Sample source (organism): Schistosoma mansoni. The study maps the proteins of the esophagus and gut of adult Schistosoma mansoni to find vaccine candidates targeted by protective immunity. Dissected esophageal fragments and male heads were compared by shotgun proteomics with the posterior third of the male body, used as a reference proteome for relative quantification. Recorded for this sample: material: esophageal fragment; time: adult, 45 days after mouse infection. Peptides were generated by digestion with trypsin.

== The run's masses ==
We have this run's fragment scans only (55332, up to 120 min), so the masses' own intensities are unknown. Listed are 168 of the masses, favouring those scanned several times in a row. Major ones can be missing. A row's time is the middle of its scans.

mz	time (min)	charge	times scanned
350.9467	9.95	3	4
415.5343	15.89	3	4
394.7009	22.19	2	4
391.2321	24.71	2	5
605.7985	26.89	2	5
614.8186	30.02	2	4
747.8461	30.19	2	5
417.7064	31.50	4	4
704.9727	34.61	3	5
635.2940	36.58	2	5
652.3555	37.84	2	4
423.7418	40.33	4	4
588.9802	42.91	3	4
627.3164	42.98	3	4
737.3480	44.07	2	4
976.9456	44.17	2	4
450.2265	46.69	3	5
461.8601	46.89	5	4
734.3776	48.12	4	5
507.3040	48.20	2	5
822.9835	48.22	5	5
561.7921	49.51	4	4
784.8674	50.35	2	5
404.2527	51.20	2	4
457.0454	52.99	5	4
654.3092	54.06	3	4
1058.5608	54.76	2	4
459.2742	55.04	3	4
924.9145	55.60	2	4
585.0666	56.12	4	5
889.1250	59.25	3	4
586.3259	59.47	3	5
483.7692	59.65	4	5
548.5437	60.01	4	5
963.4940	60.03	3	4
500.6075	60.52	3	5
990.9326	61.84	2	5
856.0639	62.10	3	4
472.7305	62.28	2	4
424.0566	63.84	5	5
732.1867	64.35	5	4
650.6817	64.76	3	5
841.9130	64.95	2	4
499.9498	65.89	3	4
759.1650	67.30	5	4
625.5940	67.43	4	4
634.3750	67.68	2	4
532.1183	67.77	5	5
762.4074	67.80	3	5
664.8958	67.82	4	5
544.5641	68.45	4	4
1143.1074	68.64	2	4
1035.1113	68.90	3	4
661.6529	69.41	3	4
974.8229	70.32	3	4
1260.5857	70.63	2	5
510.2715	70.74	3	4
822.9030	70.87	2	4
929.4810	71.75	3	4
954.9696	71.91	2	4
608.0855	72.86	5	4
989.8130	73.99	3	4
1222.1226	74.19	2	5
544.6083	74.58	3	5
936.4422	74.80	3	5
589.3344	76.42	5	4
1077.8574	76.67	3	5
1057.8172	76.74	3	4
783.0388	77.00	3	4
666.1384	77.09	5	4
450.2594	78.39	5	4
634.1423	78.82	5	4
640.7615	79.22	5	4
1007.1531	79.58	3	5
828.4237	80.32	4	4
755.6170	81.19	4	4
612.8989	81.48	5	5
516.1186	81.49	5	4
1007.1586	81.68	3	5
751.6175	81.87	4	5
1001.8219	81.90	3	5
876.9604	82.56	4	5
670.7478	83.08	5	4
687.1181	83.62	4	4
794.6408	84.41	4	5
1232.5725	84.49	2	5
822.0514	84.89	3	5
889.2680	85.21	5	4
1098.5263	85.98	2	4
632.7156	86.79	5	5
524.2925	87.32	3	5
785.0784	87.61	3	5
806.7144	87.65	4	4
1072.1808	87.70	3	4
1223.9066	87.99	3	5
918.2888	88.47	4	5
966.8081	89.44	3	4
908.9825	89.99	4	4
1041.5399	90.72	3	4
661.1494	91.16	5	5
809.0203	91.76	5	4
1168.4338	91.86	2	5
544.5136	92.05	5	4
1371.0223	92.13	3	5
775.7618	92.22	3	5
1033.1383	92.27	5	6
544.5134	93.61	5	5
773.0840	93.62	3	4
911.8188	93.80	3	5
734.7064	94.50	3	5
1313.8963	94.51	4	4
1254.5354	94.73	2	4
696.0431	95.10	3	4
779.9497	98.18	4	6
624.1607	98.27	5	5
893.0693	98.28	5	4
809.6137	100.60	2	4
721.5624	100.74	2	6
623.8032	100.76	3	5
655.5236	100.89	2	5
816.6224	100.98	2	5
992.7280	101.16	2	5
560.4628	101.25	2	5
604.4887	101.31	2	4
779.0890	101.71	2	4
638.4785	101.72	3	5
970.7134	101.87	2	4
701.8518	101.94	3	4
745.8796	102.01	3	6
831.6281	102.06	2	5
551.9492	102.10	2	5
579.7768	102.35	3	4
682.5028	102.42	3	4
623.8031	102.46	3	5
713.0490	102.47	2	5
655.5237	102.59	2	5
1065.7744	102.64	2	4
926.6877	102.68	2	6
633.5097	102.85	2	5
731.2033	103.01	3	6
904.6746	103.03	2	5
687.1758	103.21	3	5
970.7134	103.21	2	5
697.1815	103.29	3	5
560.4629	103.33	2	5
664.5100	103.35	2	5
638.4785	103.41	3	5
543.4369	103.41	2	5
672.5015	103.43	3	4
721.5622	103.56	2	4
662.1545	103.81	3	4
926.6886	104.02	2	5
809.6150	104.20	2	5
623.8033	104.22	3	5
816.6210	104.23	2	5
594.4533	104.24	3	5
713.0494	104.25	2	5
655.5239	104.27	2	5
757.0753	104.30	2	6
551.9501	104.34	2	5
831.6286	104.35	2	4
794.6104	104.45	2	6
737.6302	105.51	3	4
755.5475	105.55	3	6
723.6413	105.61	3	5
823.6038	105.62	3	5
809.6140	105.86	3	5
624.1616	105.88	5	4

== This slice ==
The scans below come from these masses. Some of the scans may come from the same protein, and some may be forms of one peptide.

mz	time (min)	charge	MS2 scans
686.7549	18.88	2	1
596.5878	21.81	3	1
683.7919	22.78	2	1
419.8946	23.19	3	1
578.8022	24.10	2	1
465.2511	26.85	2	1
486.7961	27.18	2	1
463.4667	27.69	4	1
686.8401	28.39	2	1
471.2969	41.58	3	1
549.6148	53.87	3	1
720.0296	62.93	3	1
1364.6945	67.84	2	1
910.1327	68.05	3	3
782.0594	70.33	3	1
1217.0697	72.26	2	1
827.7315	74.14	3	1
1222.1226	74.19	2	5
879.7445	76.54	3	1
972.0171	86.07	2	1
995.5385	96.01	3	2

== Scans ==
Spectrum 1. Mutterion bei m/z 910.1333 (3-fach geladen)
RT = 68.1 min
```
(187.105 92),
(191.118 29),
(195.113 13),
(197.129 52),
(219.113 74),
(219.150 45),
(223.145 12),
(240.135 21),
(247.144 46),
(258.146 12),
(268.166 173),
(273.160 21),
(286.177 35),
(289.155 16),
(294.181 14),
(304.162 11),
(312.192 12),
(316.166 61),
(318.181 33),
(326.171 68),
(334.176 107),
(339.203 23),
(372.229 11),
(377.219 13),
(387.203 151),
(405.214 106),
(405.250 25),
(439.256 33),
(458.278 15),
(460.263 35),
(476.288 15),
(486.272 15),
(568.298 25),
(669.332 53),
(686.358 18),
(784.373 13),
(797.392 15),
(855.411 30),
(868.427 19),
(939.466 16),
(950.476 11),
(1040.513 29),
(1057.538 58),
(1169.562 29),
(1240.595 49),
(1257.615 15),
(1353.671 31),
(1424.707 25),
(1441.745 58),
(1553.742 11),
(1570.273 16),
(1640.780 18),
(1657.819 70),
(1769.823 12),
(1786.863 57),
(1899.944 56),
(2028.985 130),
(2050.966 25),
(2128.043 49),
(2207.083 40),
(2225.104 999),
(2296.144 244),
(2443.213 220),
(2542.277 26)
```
Peptide call: VSVFAPVELESEALAETAAQPERER (prob. 99%)
Source protein: ZU5 domain-containing protein (A0A5K4FE98)
Fragment assignments: [(187.105, "b2"), (191.118, "int FA-CO"), (197.129, "int PV"), (219.113, "int FA"), (219.150, "int VF-CO"), (247.144, "int VF"), (268.166, "b3-H2O"), (286.177, "b3"), (304.162, "y2"), (316.166, "int FAP"), (318.181, "int VFA"), (326.171, "int PVE"), (334.176, "int SVF"), (405.214, "int SVFA"), (439.256, "int PVEL"), (460.263, "y3"), (486.272, "b5-H2O"), (568.298, "int PVELE"), (669.332, "y5-NH3"), (686.358, "y5"), (797.392, "y6-NH3"), (868.427, "y7-NH3"), (939.466, "y8-NH3"), (950.476, "y17++"), (1040.513, "y9-NH3"), (1057.538, "y9"), (1169.562, "y10-NH3"), (1240.595, "y11-NH3"), (1257.615, "y11"), (1353.671, "y12-NH3"), (1424.707, "y13-NH3"), (1441.745, "y13"), (1640.780, "y15-NH3"), (1657.819, "y15"), (1769.823, "y16-NH3"), (1786.863, "y16"), (1899.944, "y17"), (2028.985, "y18"), (2128.043, "y19"), (2207.083, "y20-H2O"), (2225.104, "y20"), (2296.144, "y21"), (2443.213, "y22"), (2542.277, "y23")]

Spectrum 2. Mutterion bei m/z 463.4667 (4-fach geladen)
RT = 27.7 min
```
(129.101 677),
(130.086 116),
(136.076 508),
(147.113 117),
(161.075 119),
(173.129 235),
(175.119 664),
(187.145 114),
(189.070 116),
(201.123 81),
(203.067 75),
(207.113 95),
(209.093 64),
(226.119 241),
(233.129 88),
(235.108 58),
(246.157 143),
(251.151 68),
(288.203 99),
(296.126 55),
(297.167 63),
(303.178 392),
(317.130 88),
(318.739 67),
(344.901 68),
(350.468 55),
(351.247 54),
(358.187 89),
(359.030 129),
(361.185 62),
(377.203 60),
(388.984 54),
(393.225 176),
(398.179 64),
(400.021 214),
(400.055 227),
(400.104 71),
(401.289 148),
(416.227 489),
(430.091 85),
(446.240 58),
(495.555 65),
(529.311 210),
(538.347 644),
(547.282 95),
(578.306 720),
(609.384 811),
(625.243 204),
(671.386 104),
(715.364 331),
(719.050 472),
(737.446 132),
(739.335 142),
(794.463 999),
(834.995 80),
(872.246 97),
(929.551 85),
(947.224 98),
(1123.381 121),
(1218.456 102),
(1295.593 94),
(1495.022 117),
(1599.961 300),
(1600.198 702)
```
Peptide call: LSDNKDFNSDHNAAFR (prob. 90%)
Source protein: SUN domain-containing protein (A0A5K4F203)
Fragment assignments: [(173.129, "a2"), (175.119, "y1"), (201.123, "b2"), (358.187, "y6++"), (393.225, "y3"), (578.306, "y5"), (715.364, "y6")]
Apparently also in the isolation window: MGQAHLLR (2+), giving b2 189.070, y2 288.203, b3 317.130, y3 401.289, y4 538.347, y5 609.384, y6 737.446, y7 794.463

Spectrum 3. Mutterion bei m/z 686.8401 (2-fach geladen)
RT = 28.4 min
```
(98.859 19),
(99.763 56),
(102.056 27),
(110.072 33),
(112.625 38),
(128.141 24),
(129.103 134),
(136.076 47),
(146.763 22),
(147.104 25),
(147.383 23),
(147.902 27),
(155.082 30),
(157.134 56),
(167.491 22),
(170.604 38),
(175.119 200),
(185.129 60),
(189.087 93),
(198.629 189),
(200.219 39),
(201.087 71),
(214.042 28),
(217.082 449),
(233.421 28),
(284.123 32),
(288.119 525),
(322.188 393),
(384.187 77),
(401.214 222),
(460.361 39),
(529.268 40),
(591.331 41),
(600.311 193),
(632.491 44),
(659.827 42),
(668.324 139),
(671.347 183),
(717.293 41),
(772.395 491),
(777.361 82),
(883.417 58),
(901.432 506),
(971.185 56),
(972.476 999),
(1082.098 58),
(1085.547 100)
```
Peptide call: SEALAETAAQPER (prob. 99%)
Source protein: ZU5 domain-containing protein (A0A5K4FE98)
Fragment assignments: [(102.056, "imm. E"), (157.134, "int AL-CO"), (175.119, "y1"), (185.129, "int AL"), (189.087, "a2"), (201.087, "int EA"), (217.082, "b2"), (288.119, "b3"), (384.187, "y3-NH3"), (401.214, "y3"), (529.268, "y4"), (600.311, "y5"), (671.347, "y6"), (772.395, "y7"), (901.432, "y8")]

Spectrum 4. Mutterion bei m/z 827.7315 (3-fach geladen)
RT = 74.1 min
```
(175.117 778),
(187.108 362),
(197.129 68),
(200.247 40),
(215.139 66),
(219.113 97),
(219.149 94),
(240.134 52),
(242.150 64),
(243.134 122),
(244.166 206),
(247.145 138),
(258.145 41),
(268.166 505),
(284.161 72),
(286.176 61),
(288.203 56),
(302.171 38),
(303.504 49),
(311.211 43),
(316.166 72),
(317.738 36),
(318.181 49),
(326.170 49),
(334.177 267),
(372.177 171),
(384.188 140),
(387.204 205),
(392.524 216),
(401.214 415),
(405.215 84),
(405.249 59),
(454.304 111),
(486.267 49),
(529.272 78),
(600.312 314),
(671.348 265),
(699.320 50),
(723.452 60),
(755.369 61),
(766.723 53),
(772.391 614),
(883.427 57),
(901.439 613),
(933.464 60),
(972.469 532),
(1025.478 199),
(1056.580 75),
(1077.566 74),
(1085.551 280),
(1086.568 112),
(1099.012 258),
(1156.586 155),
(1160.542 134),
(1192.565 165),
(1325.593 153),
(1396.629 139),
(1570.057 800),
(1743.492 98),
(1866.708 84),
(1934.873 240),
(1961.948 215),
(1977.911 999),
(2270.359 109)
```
Relative to scan 1, the neutral mass is about 247.21 Da lighter. Shared peaks include that scan's b2 and b3. Moved by the same mass: scan 1's y20 to 1977.911 (y18 here).
Peptide call: VSVFAPVELESEALAETAAQPER, carrying a calcium ion in place of two protons (+37.947 Da) at an undetermined site (prob. 90%)
Source protein: ZU5 domain-containing protein (A0A5K4FE98)
Fragment assignments: [(175.117, "y1"), (187.108, "b2"), (197.129, "int PV"), (215.139, "int LE-CO"), (219.113, "int FA"), (219.149, "int VF-CO"), (243.134, "int LE"), (247.145, "int VF"), (268.166, "b3-H2O"), (286.176, "b3"), (316.166, "int FAP"), (318.181, "int VFA"), (334.177, "int SVF"), (384.188, "y3-NH3"), (401.214, "y3"), (405.215, "int SVFA"), (486.267, "b5-H2O"), (529.272, "y4"), (600.312, "y5"), (671.348, "y6"), (755.369, "y7-NH3"), (772.391, "y7"), (883.427, "y8-H2O"), (901.439, "y8"), (972.469, "y9"), (1085.551, "y10"), (1156.586, "y11"), (1325.593, "b12"), (1396.629, "b13"), (1977.911, "y18")]

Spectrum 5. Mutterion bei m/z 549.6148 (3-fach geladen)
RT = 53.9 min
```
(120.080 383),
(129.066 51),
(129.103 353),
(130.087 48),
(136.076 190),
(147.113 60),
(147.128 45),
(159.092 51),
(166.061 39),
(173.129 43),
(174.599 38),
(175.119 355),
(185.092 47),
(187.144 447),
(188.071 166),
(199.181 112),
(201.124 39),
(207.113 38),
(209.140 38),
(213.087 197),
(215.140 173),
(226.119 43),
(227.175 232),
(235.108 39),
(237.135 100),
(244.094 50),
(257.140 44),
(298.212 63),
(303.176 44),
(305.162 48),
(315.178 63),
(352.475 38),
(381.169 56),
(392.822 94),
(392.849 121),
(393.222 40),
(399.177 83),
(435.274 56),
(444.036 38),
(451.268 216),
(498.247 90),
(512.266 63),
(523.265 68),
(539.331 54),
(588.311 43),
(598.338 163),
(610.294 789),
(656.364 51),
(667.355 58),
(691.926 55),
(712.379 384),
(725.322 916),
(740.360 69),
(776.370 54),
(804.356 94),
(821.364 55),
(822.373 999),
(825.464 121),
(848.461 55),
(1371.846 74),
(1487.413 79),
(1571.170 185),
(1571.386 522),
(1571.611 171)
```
Peptide call: TLVHFNLPDSNSFR (prob. 99%)
Source protein: SUN domain-containing protein (A0A5K4F203)
Fragment assignments: [(120.080, "imm. F"), (175.119, "y1"), (185.092, "int PD-CO"), (187.144, "a2"), (207.113, "int SF-CO"), (209.140, "int VH-CO"), (213.087, "int PD"), (215.140, "b2"), (235.108, "int SF"), (237.135, "int VH"), (305.162, "y2-NH3"), (399.177, "int HFN"), (451.268, "b4"), (498.247, "int VHFN"), (512.266, "int HFNL"), (523.265, "y4"), (598.338, "b5"), (610.294, "y5"), (712.379, "b6"), (725.322, "y6"), (804.356, "y7-H2O"), (822.373, "y7"), (825.464, "b7")]

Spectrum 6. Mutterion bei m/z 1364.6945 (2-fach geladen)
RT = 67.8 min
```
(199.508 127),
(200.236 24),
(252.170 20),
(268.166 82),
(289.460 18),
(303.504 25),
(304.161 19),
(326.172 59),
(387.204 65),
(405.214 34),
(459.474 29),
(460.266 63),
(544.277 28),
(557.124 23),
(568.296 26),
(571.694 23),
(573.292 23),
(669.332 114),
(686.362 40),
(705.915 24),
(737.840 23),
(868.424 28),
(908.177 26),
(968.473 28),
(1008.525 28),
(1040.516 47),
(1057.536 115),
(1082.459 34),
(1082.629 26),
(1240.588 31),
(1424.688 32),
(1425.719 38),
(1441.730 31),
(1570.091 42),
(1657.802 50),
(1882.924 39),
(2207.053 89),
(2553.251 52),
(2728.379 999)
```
The same neutral mass as scan 1, at another charge and at about the same time. Shared peaks include that scan's y2, y3, y5, y9, y13 and y15.
Peptide call: VSVFAPVELESEALAETAAQPERER (prob. 90%)
Source protein: ZU5 domain-containing protein (A0A5K4FE98)
Fragment assignments: [(268.166, "b3-H2O"), (304.161, "y2"), (326.172, "int PVE"), (405.214, "int SVFA"), (460.266, "y3"), (568.296, "int PVELE"), (669.332, "y5-NH3"), (686.362, "y5"), (868.424, "y7-NH3"), (1040.516, "y9-NH3"), (1057.536, "y9"), (1240.588, "y11-NH3"), (1424.688, "y13-NH3"), (1441.730, "y13"), (1657.802, "y15"), (1882.924, "y17-NH3"), (2207.053, "y20-H2O"), (2728.379, "prec")]

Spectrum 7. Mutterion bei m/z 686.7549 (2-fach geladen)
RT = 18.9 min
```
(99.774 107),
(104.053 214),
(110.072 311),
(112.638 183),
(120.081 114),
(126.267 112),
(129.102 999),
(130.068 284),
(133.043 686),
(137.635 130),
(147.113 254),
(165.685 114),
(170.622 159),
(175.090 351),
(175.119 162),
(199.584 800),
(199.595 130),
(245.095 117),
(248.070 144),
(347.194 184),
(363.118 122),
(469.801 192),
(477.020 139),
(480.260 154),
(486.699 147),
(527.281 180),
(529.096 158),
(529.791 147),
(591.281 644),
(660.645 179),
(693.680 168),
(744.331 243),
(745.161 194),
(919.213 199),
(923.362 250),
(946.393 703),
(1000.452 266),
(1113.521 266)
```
Peptide call: MAC[Carbamidomethyl]SDGC[Carbamidomethyl]PM[Oxidation]AEK (prob. 90%)
Source protein: Reticulon-like protein (A0A3Q0KD50)
Fragment assignments: [(104.053, "imm. M"), (129.102, "y1-H2O"), (133.043, "imm. C(cam)"), (147.113, "y1"), (175.090, "a2"), (347.194, "y3"), (363.118, "b3"), (527.281, "y5-CH4SO"), (591.281, "y5"), (744.331, "y7-CH4SO"), (923.362, "y8"), (946.393, "y9-CH4SO")]

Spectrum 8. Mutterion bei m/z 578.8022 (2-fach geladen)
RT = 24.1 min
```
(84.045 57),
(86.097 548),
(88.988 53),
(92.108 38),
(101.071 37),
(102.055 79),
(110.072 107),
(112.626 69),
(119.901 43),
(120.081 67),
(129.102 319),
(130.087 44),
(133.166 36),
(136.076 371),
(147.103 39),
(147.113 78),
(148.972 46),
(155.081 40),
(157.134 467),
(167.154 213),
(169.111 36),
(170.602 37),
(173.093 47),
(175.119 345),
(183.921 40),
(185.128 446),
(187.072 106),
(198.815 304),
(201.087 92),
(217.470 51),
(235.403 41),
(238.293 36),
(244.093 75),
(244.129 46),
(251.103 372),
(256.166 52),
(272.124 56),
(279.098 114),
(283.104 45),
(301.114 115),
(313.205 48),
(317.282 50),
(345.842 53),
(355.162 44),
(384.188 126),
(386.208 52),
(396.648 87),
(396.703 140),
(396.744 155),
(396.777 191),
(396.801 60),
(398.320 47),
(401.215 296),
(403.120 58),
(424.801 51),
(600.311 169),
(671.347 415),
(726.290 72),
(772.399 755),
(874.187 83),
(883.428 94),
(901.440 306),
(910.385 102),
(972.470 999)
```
Compared with scan 3, the neutral mass is about 216.08 Da lighter. The peaks in common include that scan's y1, y3, y5, y6, y7 and y8.
Peptide call: ALAETAAQPER (prob. 99%)
Source protein: ZU5 domain-containing protein (A0A5K4FE98)
Fragment assignments: [(84.045, "imm. E-H2O"), (86.097, "imm. L/I"), (101.071, "imm. Q"), (102.055, "imm. E"), (155.081, "int TA-H2O"), (157.134, "a2"), (173.093, "int TA"), (175.119, "y1"), (185.128, "b2"), (201.087, "int AE"), (244.129, "int TAA"), (256.166, "b3"), (355.162, "int QPE"), (384.188, "y3-NH3"), (401.215, "y3"), (600.311, "y5"), (671.347, "y6"), (772.399, "y7"), (883.428, "y8-H2O"), (901.440, "y8"), (972.470, "y9")]

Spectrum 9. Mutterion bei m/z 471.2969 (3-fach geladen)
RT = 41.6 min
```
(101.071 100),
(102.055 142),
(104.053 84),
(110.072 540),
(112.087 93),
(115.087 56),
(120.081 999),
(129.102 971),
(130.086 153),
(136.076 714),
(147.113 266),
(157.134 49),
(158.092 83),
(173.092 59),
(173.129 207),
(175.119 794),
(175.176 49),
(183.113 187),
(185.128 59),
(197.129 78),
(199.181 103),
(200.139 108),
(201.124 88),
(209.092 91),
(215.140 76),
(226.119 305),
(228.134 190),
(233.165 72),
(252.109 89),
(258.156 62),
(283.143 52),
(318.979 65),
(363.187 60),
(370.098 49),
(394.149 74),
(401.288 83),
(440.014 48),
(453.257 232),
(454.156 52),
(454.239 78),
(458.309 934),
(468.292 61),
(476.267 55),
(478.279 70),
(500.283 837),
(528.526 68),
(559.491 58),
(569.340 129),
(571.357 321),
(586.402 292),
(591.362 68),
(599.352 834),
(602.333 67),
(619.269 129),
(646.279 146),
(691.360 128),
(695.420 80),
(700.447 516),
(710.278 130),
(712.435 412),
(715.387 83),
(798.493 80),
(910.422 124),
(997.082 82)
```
Peptide call: RLTEVLNKGLIR (prob. 99%)
Source protein: Reticulon-like protein (A0A3Q0KD50)
Fragment assignments: [(102.055, "imm. E"), (112.087, "imm. R-NH3"), (158.092, "y1-NH3"), (175.119, "y1"), (401.288, "y3"), (458.309, "y4"), (500.283, "b4"), (571.357, "a5"), (586.402, "y5"), (599.352, "b5"), (700.447, "y6"), (712.435, "b6")]

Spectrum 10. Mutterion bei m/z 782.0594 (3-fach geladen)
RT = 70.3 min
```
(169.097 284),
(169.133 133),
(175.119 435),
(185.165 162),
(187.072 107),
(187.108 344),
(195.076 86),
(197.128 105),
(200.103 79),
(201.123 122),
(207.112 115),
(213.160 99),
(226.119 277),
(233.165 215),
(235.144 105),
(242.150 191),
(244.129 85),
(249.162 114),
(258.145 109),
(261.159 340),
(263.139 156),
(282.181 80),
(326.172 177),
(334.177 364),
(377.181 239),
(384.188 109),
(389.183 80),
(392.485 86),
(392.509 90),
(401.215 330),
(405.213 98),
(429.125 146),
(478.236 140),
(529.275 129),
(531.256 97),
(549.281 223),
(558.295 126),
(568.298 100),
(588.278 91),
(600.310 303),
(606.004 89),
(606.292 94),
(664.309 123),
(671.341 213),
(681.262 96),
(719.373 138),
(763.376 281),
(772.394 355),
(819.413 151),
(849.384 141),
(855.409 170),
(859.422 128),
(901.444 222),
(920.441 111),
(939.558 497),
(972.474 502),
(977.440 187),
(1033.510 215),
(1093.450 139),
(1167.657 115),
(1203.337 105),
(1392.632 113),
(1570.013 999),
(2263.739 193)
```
Against scan 3, the neutral mass is about 971.49 Da heavier. The peaks in common include that scan's y1, y3, y4, y5, y6, y7 and y8.
Peptide call: SVFAPVELESEALAETAAQPER (prob. 98%)
Source protein: ZU5 domain-containing protein (A0A5K4FE98)
Fragment assignments: [(169.097, "b2-H2O"), (175.119, "y1"), (187.108, "b2"), (226.119, "int TAA-H2O"), (244.129, "int TAA"), (326.172, "int PVE"), (334.177, "b3"), (384.188, "y3-NH3"), (401.215, "y3"), (405.213, "b4"), (529.275, "y4"), (568.298, "int PVELE"), (600.310, "y5"), (671.341, "y6"), (772.394, "y7"), (901.444, "y8"), (972.474, "y9")]

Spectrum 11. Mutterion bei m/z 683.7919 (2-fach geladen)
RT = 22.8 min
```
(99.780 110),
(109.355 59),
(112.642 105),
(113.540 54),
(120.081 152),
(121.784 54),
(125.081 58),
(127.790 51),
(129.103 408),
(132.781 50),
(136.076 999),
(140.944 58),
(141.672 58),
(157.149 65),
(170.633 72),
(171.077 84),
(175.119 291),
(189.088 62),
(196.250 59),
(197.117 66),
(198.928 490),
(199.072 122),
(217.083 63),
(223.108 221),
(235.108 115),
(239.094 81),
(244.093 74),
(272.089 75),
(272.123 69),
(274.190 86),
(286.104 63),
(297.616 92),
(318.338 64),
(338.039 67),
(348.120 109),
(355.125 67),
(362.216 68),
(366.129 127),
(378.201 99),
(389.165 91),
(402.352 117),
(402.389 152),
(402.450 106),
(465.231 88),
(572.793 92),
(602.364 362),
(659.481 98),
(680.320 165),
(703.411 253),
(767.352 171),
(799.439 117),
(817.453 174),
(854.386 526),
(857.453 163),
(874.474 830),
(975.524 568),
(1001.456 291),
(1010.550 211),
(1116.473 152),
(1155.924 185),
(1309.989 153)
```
Peptide call: YSDFSSTNSSGSK (prob. 99%)
Source protein: SUN domain-containing protein (A0A5K4F203)
Fragment assignments: [(120.081, "imm. F"), (129.103, "y1-H2O"), (136.076, "imm. Y"), (223.108, "a2"), (348.120, "b3-H2O"), (366.129, "b3"), (378.201, "y4"), (465.231, "y5"), (680.320, "y7"), (767.352, "y8"), (854.386, "y9"), (1001.456, "y10"), (1116.473, "y11")]

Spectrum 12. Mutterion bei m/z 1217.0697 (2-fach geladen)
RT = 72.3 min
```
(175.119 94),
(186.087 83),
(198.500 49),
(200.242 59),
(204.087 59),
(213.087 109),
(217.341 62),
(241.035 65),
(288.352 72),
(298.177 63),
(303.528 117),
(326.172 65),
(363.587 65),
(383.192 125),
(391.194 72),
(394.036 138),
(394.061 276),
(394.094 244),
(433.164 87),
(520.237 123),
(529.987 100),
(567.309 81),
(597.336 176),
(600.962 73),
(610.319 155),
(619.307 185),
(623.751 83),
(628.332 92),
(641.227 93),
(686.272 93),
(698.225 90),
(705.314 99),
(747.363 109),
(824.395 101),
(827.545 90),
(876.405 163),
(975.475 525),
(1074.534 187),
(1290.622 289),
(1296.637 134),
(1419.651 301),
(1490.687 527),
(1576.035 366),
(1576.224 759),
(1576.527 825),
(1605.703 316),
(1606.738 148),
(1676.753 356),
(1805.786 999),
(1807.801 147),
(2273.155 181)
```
Peptide call: ETLGQVEADAESEVVEQVESER (prob. 99%)
Source protein: ZU5 domain-containing protein (A0A5K4FE98)
Fragment assignments: [(175.119, "y1"), (186.087, "int GQ"), (213.087, "b2-H2O"), (326.172, "b3-H2O"), (383.192, "b4-H2O"), (391.194, "y3"), (520.237, "y4"), (610.319, "b6-H2O"), (619.307, "y5"), (628.332, "b6"), (747.363, "y6"), (876.405, "y7"), (975.475, "y8"), (1074.534, "y9"), (1290.622, "y11"), (1419.651, "y12"), (1490.687, "y13"), (1605.703, "y14"), (1676.753, "y15"), (1805.786, "y16")]

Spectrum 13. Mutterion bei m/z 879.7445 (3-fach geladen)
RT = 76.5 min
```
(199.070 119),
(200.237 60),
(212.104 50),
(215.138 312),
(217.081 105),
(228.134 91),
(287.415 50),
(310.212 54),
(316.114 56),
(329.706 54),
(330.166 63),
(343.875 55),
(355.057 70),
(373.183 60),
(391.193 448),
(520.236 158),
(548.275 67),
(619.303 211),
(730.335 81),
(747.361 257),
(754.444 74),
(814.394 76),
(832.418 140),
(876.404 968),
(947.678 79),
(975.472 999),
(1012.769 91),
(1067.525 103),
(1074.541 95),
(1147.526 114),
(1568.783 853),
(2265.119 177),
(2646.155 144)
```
Compared with scan 12, the neutral mass is about 204.09 Da heavier. Recurring here: scan 12's y3, y4, y5, y6, y7, y8 and y9. Moved by the same mass: scan 12's b6 to 832.418 (b8 here).
Peptide call: FGETLGQVEADAESEVVEQVESER (prob. 90%)
Source protein: ZU5 domain-containing protein (A0A5K4FE98)
Fragment assignments: [(199.070, "int ES-H2O"), (215.138, "int TL"), (217.081, "int ES"), (228.134, "int QV"), (316.114, "int EAD"), (373.183, "y3-H2O"), (391.193, "y3"), (520.236, "y4"), (548.275, "b5"), (619.303, "y5"), (730.335, "y6-NH3"), (747.361, "y6"), (832.418, "b8"), (876.404, "y7"), (975.472, "y8"), (1074.541, "y9"), (1147.526, "b11")]

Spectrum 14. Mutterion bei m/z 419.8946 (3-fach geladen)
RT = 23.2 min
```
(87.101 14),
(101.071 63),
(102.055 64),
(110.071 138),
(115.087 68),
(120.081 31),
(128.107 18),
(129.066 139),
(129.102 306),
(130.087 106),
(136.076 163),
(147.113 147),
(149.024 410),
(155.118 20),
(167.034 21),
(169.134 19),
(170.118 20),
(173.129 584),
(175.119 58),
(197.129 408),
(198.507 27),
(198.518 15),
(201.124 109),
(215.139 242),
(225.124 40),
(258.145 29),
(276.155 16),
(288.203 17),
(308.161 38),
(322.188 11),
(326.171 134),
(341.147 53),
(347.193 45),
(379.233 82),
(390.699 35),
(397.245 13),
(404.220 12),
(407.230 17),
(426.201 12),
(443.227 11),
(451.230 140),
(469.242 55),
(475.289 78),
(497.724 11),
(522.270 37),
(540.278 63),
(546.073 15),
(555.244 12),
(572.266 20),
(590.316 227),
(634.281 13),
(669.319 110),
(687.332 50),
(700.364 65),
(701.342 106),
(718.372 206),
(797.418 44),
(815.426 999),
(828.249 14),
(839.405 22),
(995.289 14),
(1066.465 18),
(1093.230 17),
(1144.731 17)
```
Peptide call: EITVPQDKAEK (prob. 99%)
Source protein: Reticulon-like protein (A0A3Q0KD50)
Fragment assignments: [(101.071, "imm. Q"), (102.055, "a1"), (129.102, "y1-H2O"), (130.087, "y1-NH3"), (147.113, "y1"), (169.134, "int VP-CO"), (173.129, "int TV-CO"), (197.129, "int VP"), (201.124, "int TV"), (215.139, "a2"), (225.124, "b2-H2O"), (258.145, "y2-H2O"), (276.155, "y2"), (326.171, "b3-H2O"), (341.147, "int PQD"), (347.193, "y3"), (443.227, "int QDKA"), (469.242, "int PQDK"), (475.289, "y4"), (540.278, "int PQDKA"), (590.316, "y5"), (669.319, "int PQDKAE"), (700.364, "y6-H2O"), (701.342, "y6-NH3"), (718.372, "y6"), (797.418, "y7-H2O"), (815.426, "y7")]

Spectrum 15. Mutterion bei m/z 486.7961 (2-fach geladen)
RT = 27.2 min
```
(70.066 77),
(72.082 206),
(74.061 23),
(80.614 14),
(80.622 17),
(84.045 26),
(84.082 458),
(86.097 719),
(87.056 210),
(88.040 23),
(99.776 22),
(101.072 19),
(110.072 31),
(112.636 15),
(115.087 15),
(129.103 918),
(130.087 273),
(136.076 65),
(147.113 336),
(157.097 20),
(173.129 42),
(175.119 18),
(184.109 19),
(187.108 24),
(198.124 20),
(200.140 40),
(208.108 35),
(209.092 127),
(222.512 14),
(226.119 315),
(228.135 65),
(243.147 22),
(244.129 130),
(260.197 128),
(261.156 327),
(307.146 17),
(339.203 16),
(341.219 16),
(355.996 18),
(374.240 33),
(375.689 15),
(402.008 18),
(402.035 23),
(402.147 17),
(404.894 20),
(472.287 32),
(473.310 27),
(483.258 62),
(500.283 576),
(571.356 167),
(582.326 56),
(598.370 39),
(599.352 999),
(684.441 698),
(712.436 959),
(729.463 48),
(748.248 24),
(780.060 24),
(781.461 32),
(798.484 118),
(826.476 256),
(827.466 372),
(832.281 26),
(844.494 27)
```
Against scan 9, the neutral mass is about 439.29 Da lighter. The peaks in common include that scan's b4, b5 and b6. Moved by the same mass: scan 9's y5 to 147.113 (y1 here), y6 to 261.156 (y2 here).
Peptide call: RLTEVLNK (prob. 98%)
Source protein: Reticulon-like protein (A0A3Q0KD50)
Fragment assignments: [(72.082, "imm. V"), (74.061, "imm. T"), (84.045, "imm. E-H2O"), (84.082, "imm. K-NH3"), (86.097, "imm. L/I"), (87.056, "imm. N"), (129.103, "y1-H2O"), (130.087, "y1-NH3"), (147.113, "y1"), (200.140, "int LN-CO"), (228.135, "int LN"), (243.147, "y2-H2O"), (244.129, "y2-NH3"), (261.156, "y2"), (374.240, "y3"), (472.287, "a4"), (473.310, "y4"), (483.258, "b4-NH3"), (500.283, "b4"), (571.356, "a5"), (582.326, "b5-NH3"), (599.352, "b5"), (684.441, "a6"), (712.436, "b6"), (798.484, "a7"), (826.476, "b7")]

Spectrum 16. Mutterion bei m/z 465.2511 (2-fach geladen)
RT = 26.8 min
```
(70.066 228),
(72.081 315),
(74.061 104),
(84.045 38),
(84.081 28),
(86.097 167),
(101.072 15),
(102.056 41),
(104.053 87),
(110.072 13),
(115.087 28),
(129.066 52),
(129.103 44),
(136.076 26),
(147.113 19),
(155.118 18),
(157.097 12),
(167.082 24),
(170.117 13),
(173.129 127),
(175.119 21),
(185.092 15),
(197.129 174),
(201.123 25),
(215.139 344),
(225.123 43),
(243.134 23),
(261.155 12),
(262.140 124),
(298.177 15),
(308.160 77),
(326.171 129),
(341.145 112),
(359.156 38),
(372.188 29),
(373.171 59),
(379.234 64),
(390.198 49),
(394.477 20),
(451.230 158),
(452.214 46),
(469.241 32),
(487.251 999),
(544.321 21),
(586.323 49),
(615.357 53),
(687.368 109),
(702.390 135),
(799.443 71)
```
Relative to scan 14, this peptide measures about 328.17 Da lighter. Recurring here: scan 14's y1. Moved by the same mass: scan 14's y5 to 262.140 (y2 here), y6 to 390.198 (y3 here), y7 to 487.251 (y4 here).
Peptide call: EITVPQDK (prob. 99%)
Source protein: Reticulon-like protein (A0A3Q0KD50)
Fragment assignments: [(70.066, "imm. P"), (72.081, "imm. V"), (74.061, "imm. T"), (84.045, "imm. E-H2O"), (84.081, "imm. K-NH3"), (86.097, "imm. L/I"), (101.072, "imm. Q"), (102.056, "a1"), (129.103, "y1-H2O"), (147.113, "y1"), (173.129, "int TV-CO"), (197.129, "int VP"), (201.123, "int TV"), (215.139, "a2"), (225.123, "b2-H2O"), (243.134, "b2"), (262.140, "y2"), (298.177, "int TVP"), (326.171, "b3-H2O"), (341.145, "int PQD"), (372.188, "y3-H2O"), (373.171, "y3-NH3"), (390.198, "y3"), (469.241, "y4-H2O"), (487.251, "y4"), (586.323, "y5"), (687.368, "y6")]
Apparently also in the isolation window: MPSAQLQR (2+), giving y1 175.119, y4 544.321, y5 615.357, y6 702.390, y7 799.443

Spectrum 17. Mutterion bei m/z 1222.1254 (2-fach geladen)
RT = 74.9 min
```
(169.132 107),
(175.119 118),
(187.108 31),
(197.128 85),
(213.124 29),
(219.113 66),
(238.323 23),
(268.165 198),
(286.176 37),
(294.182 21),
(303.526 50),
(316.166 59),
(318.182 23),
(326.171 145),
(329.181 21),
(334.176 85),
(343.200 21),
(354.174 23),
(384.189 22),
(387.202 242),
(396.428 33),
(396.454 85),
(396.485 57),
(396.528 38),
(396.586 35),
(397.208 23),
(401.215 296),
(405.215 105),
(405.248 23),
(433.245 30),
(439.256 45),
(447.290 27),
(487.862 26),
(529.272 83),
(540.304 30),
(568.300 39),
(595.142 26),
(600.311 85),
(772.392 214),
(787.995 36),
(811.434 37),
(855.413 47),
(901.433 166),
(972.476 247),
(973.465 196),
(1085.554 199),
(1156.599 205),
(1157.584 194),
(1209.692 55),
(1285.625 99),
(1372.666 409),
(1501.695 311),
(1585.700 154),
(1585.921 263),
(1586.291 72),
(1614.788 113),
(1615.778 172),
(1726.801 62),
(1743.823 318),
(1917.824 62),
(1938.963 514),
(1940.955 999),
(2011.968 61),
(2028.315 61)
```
Against scan 4, the neutral mass is about 37.94 Da lighter. Recurring here: scan 4's y3, y4, y5, y7, y8, y9, y10 and y11.
Peptide call: VSVFAPVELESEALAETAAQPER (prob. 99%)
Source protein: ZU5 domain-containing protein (A0A5K4FE98)
Fragment assignments: [(169.132, "int PV-CO"), (175.119, "y1"), (187.108, "b2"), (197.128, "int PV"), (219.113, "int FA"), (268.165, "b3-H2O"), (286.176, "b3"), (316.166, "int FAP"), (318.182, "int VFA"), (326.171, "int PVE"), (334.176, "int SVF"), (384.189, "y3-NH3"), (397.208, "int APVE"), (401.215, "y3"), (405.215, "int SVFA"), (405.248, "a4"), (433.245, "b4"), (439.256, "int PVEL"), (529.272, "y4"), (568.300, "int PVELE"), (600.311, "y5"), (772.392, "y7"), (811.434, "b8-H2O"), (901.433, "y8"), (972.476, "y9"), (1085.554, "y10"), (1156.599, "y11"), (1285.625, "y12"), (1372.666, "y13"), (1501.695, "y14"), (1614.788, "y15"), (1726.801, "y16-NH3"), (1743.823, "y16")]

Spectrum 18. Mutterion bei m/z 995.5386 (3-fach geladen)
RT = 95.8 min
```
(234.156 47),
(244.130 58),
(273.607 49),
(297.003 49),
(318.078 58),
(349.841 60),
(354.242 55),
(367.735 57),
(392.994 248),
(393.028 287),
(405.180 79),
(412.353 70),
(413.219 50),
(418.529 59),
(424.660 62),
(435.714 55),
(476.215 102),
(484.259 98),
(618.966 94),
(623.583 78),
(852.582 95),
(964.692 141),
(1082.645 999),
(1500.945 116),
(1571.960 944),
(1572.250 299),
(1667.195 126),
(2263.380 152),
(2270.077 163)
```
Peptide call: no peptide assigned

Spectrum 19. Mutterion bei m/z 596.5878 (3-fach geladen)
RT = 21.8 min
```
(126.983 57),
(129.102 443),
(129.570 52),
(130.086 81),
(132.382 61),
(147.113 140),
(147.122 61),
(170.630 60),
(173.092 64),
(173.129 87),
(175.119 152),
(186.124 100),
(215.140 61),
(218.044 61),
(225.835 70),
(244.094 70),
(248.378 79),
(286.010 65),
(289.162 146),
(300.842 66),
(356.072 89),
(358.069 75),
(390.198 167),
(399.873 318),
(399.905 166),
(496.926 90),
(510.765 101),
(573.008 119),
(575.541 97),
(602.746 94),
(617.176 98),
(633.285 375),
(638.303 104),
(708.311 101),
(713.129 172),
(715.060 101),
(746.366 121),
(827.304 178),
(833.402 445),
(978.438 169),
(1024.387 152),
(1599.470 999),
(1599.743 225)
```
Peptide call: AEEHDNMQSINENEK (prob. 90%)
Source protein: Oxidation resistance protein 1 (A0A5K4FAK5)
Fragment assignments: [(129.102, "y1-H2O"), (130.086, "y1-NH3"), (147.113, "y1"), (173.092, "a2"), (390.198, "y3"), (633.285, "y5"), (746.366, "y6"), (827.304, "b7"), (833.402, "y7"), (1024.387, "b9-H2O")]

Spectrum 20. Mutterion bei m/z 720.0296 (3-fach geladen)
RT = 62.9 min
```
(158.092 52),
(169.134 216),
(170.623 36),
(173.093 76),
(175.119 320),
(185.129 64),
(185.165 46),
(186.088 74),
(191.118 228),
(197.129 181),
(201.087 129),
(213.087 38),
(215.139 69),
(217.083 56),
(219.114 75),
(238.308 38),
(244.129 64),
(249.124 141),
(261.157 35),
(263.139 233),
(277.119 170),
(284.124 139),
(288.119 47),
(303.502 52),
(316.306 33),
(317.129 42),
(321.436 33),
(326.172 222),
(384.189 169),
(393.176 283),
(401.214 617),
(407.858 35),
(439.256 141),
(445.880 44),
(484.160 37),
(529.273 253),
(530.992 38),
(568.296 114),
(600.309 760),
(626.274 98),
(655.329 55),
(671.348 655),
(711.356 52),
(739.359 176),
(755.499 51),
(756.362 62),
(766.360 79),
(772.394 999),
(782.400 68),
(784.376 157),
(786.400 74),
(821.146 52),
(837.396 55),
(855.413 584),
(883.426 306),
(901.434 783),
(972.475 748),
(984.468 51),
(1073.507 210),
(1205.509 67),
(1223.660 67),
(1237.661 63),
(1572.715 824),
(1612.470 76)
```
Compared with scan 10, this peptide measures about 186.09 Da lighter. Shared peaks include that scan's y1, y3, y4, y5, y6, y7, y8 and y9.
Peptide call: FAPVELESEALAETAAQPER (prob. 99%)
Source protein: ZU5 domain-containing protein (A0A5K4FE98)
Fragment assignments: [(158.092, "y1-NH3"), (169.134, "int PV-CO"), (173.093, "int TA"), (175.119, "y1"), (185.129, "int AL"), (191.118, "a2"), (197.129, "int PV"), (201.087, "int EA"), (217.083, "int ES"), (219.114, "b2"), (244.129, "int TAA"), (288.119, "int SEA"), (326.172, "int PVE"), (384.189, "y3-NH3"), (401.214, "y3"), (439.256, "int PVEL"), (529.273, "y4"), (568.296, "int PVELE"), (600.309, "y5"), (655.329, "int PVELES"), (671.348, "y6"), (772.394, "y7"), (786.400, "b7"), (883.426, "y8-H2O"), (901.434, "y8"), (972.475, "y9"), (984.468, "b9-H2O"), (1073.507, "b10")]

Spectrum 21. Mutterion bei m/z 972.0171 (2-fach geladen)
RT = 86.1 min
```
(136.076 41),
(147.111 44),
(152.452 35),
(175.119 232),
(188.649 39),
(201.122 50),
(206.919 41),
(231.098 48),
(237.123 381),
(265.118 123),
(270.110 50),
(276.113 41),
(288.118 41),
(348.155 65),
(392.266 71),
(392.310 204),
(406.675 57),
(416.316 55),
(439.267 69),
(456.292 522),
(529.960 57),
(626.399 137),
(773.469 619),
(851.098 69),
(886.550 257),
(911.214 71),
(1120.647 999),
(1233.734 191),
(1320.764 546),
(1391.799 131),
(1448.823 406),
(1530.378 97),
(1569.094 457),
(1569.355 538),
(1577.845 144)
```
Peptide call: TYTEGASLFSIFGLPLAR (prob. 99%)
Source protein: SUN domain-containing protein (A0A5K4F203)
Fragment assignments: [(136.076, "imm. Y"), (175.119, "y1"), (201.122, "int SL"), (231.098, "int TE"), (237.123, "a2"), (265.118, "b2"), (270.110, "int TEG-H2O"), (288.118, "int TEG"), (348.155, "b3-H2O"), (439.267, "y4-NH3"), (456.292, "y4"), (626.399, "y6"), (773.469, "y7"), (886.550, "y8"), (1120.647, "y10"), (1233.734, "y11"), (1320.764, "y12"), (1391.799, "y13"), (1448.823, "y14")]

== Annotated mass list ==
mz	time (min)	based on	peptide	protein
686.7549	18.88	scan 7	MAC[Carbamidomethyl]SDGC[Carbamidomethyl]PM[Oxidation]AEK	Reticulon-like protein (A0A3Q0KD50)
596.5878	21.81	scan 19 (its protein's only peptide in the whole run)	AEEHDNMQSINENEK	Oxidation resistance protein 1 (A0A5K4FAK5) (rests on one peptide)
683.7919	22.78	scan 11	YSDFSSTNSSGSK	SUN domain-containing protein (A0A5K4F203)
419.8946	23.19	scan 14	EITVPQDKAEK	Reticulon-like protein (A0A3Q0KD50)
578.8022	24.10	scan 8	ALAETAAQPER	ZU5 domain-containing protein (A0A5K4FE98)
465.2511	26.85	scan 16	EITVPQDK	Reticulon-like protein (A0A3Q0KD50)
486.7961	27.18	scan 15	RLTEVLNK	Reticulon-like protein (A0A3Q0KD50)
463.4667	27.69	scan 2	LSDNKDFNSDHNAAFR	SUN domain-containing protein (A0A5K4F203)
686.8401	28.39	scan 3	SEALAETAAQPER	ZU5 domain-containing protein (A0A5K4FE98)
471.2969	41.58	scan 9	RLTEVLNKGLIR	Reticulon-like protein (A0A3Q0KD50)
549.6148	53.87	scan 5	TLVHFNLPDSNSFR	SUN domain-containing protein (A0A5K4F203)
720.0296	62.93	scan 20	FAPVELESEALAETAAQPER	ZU5 domain-containing protein (A0A5K4FE98)
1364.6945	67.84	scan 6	VSVFAPVELESEALAETAAQPERER	ZU5 domain-containing protein (A0A5K4FE98)
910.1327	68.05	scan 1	VSVFAPVELESEALAETAAQPERER	ZU5 domain-containing protein (A0A5K4FE98)
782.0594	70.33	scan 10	SVFAPVELESEALAETAAQPER	ZU5 domain-containing protein (A0A5K4FE98)
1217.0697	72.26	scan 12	ETLGQVEADAESEVVEQVESER	ZU5 domain-containing protein (A0A5K4FE98)
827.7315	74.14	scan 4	VSVFAPVELESEALAETAAQPER with a calcium ion in place of two protons (+37.947 Da); the site is not settled	ZU5 domain-containing protein (A0A5K4FE98)
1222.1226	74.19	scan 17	VSVFAPVELESEALAETAAQPER	ZU5 domain-containing protein (A0A5K4FE98)
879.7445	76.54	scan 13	FGETLGQVEADAESEVVEQVESER	ZU5 domain-containing protein (A0A5K4FE98)
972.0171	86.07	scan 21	TYTEGASLFSIFGLPLAR	SUN domain-containing protein (A0A5K4F203)
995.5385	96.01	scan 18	unassigned	-

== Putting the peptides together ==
- Scans 1, 3, 4, 6, 8, 10, 12, 13, 17 and 20: 8 peptides of ZU5 domain-containing protein (A0A5K4FE98). These scans cover residues 2544-2592 of its 3126 residues.
- Scans 2, 5, 11 and 21: 4 peptides of SUN domain-containing protein (A0A5K4F203). These scans cover residues 128-140, 381-394, 703-718 and 977-994 of its 1126 residues.
- Scans 7, 9, 14, 15 and 16: 5 peptides of Reticulon-like protein (A0A3Q0KD50). These scans cover residues 11-22, 94-104 and 108-119 of its 213 residues.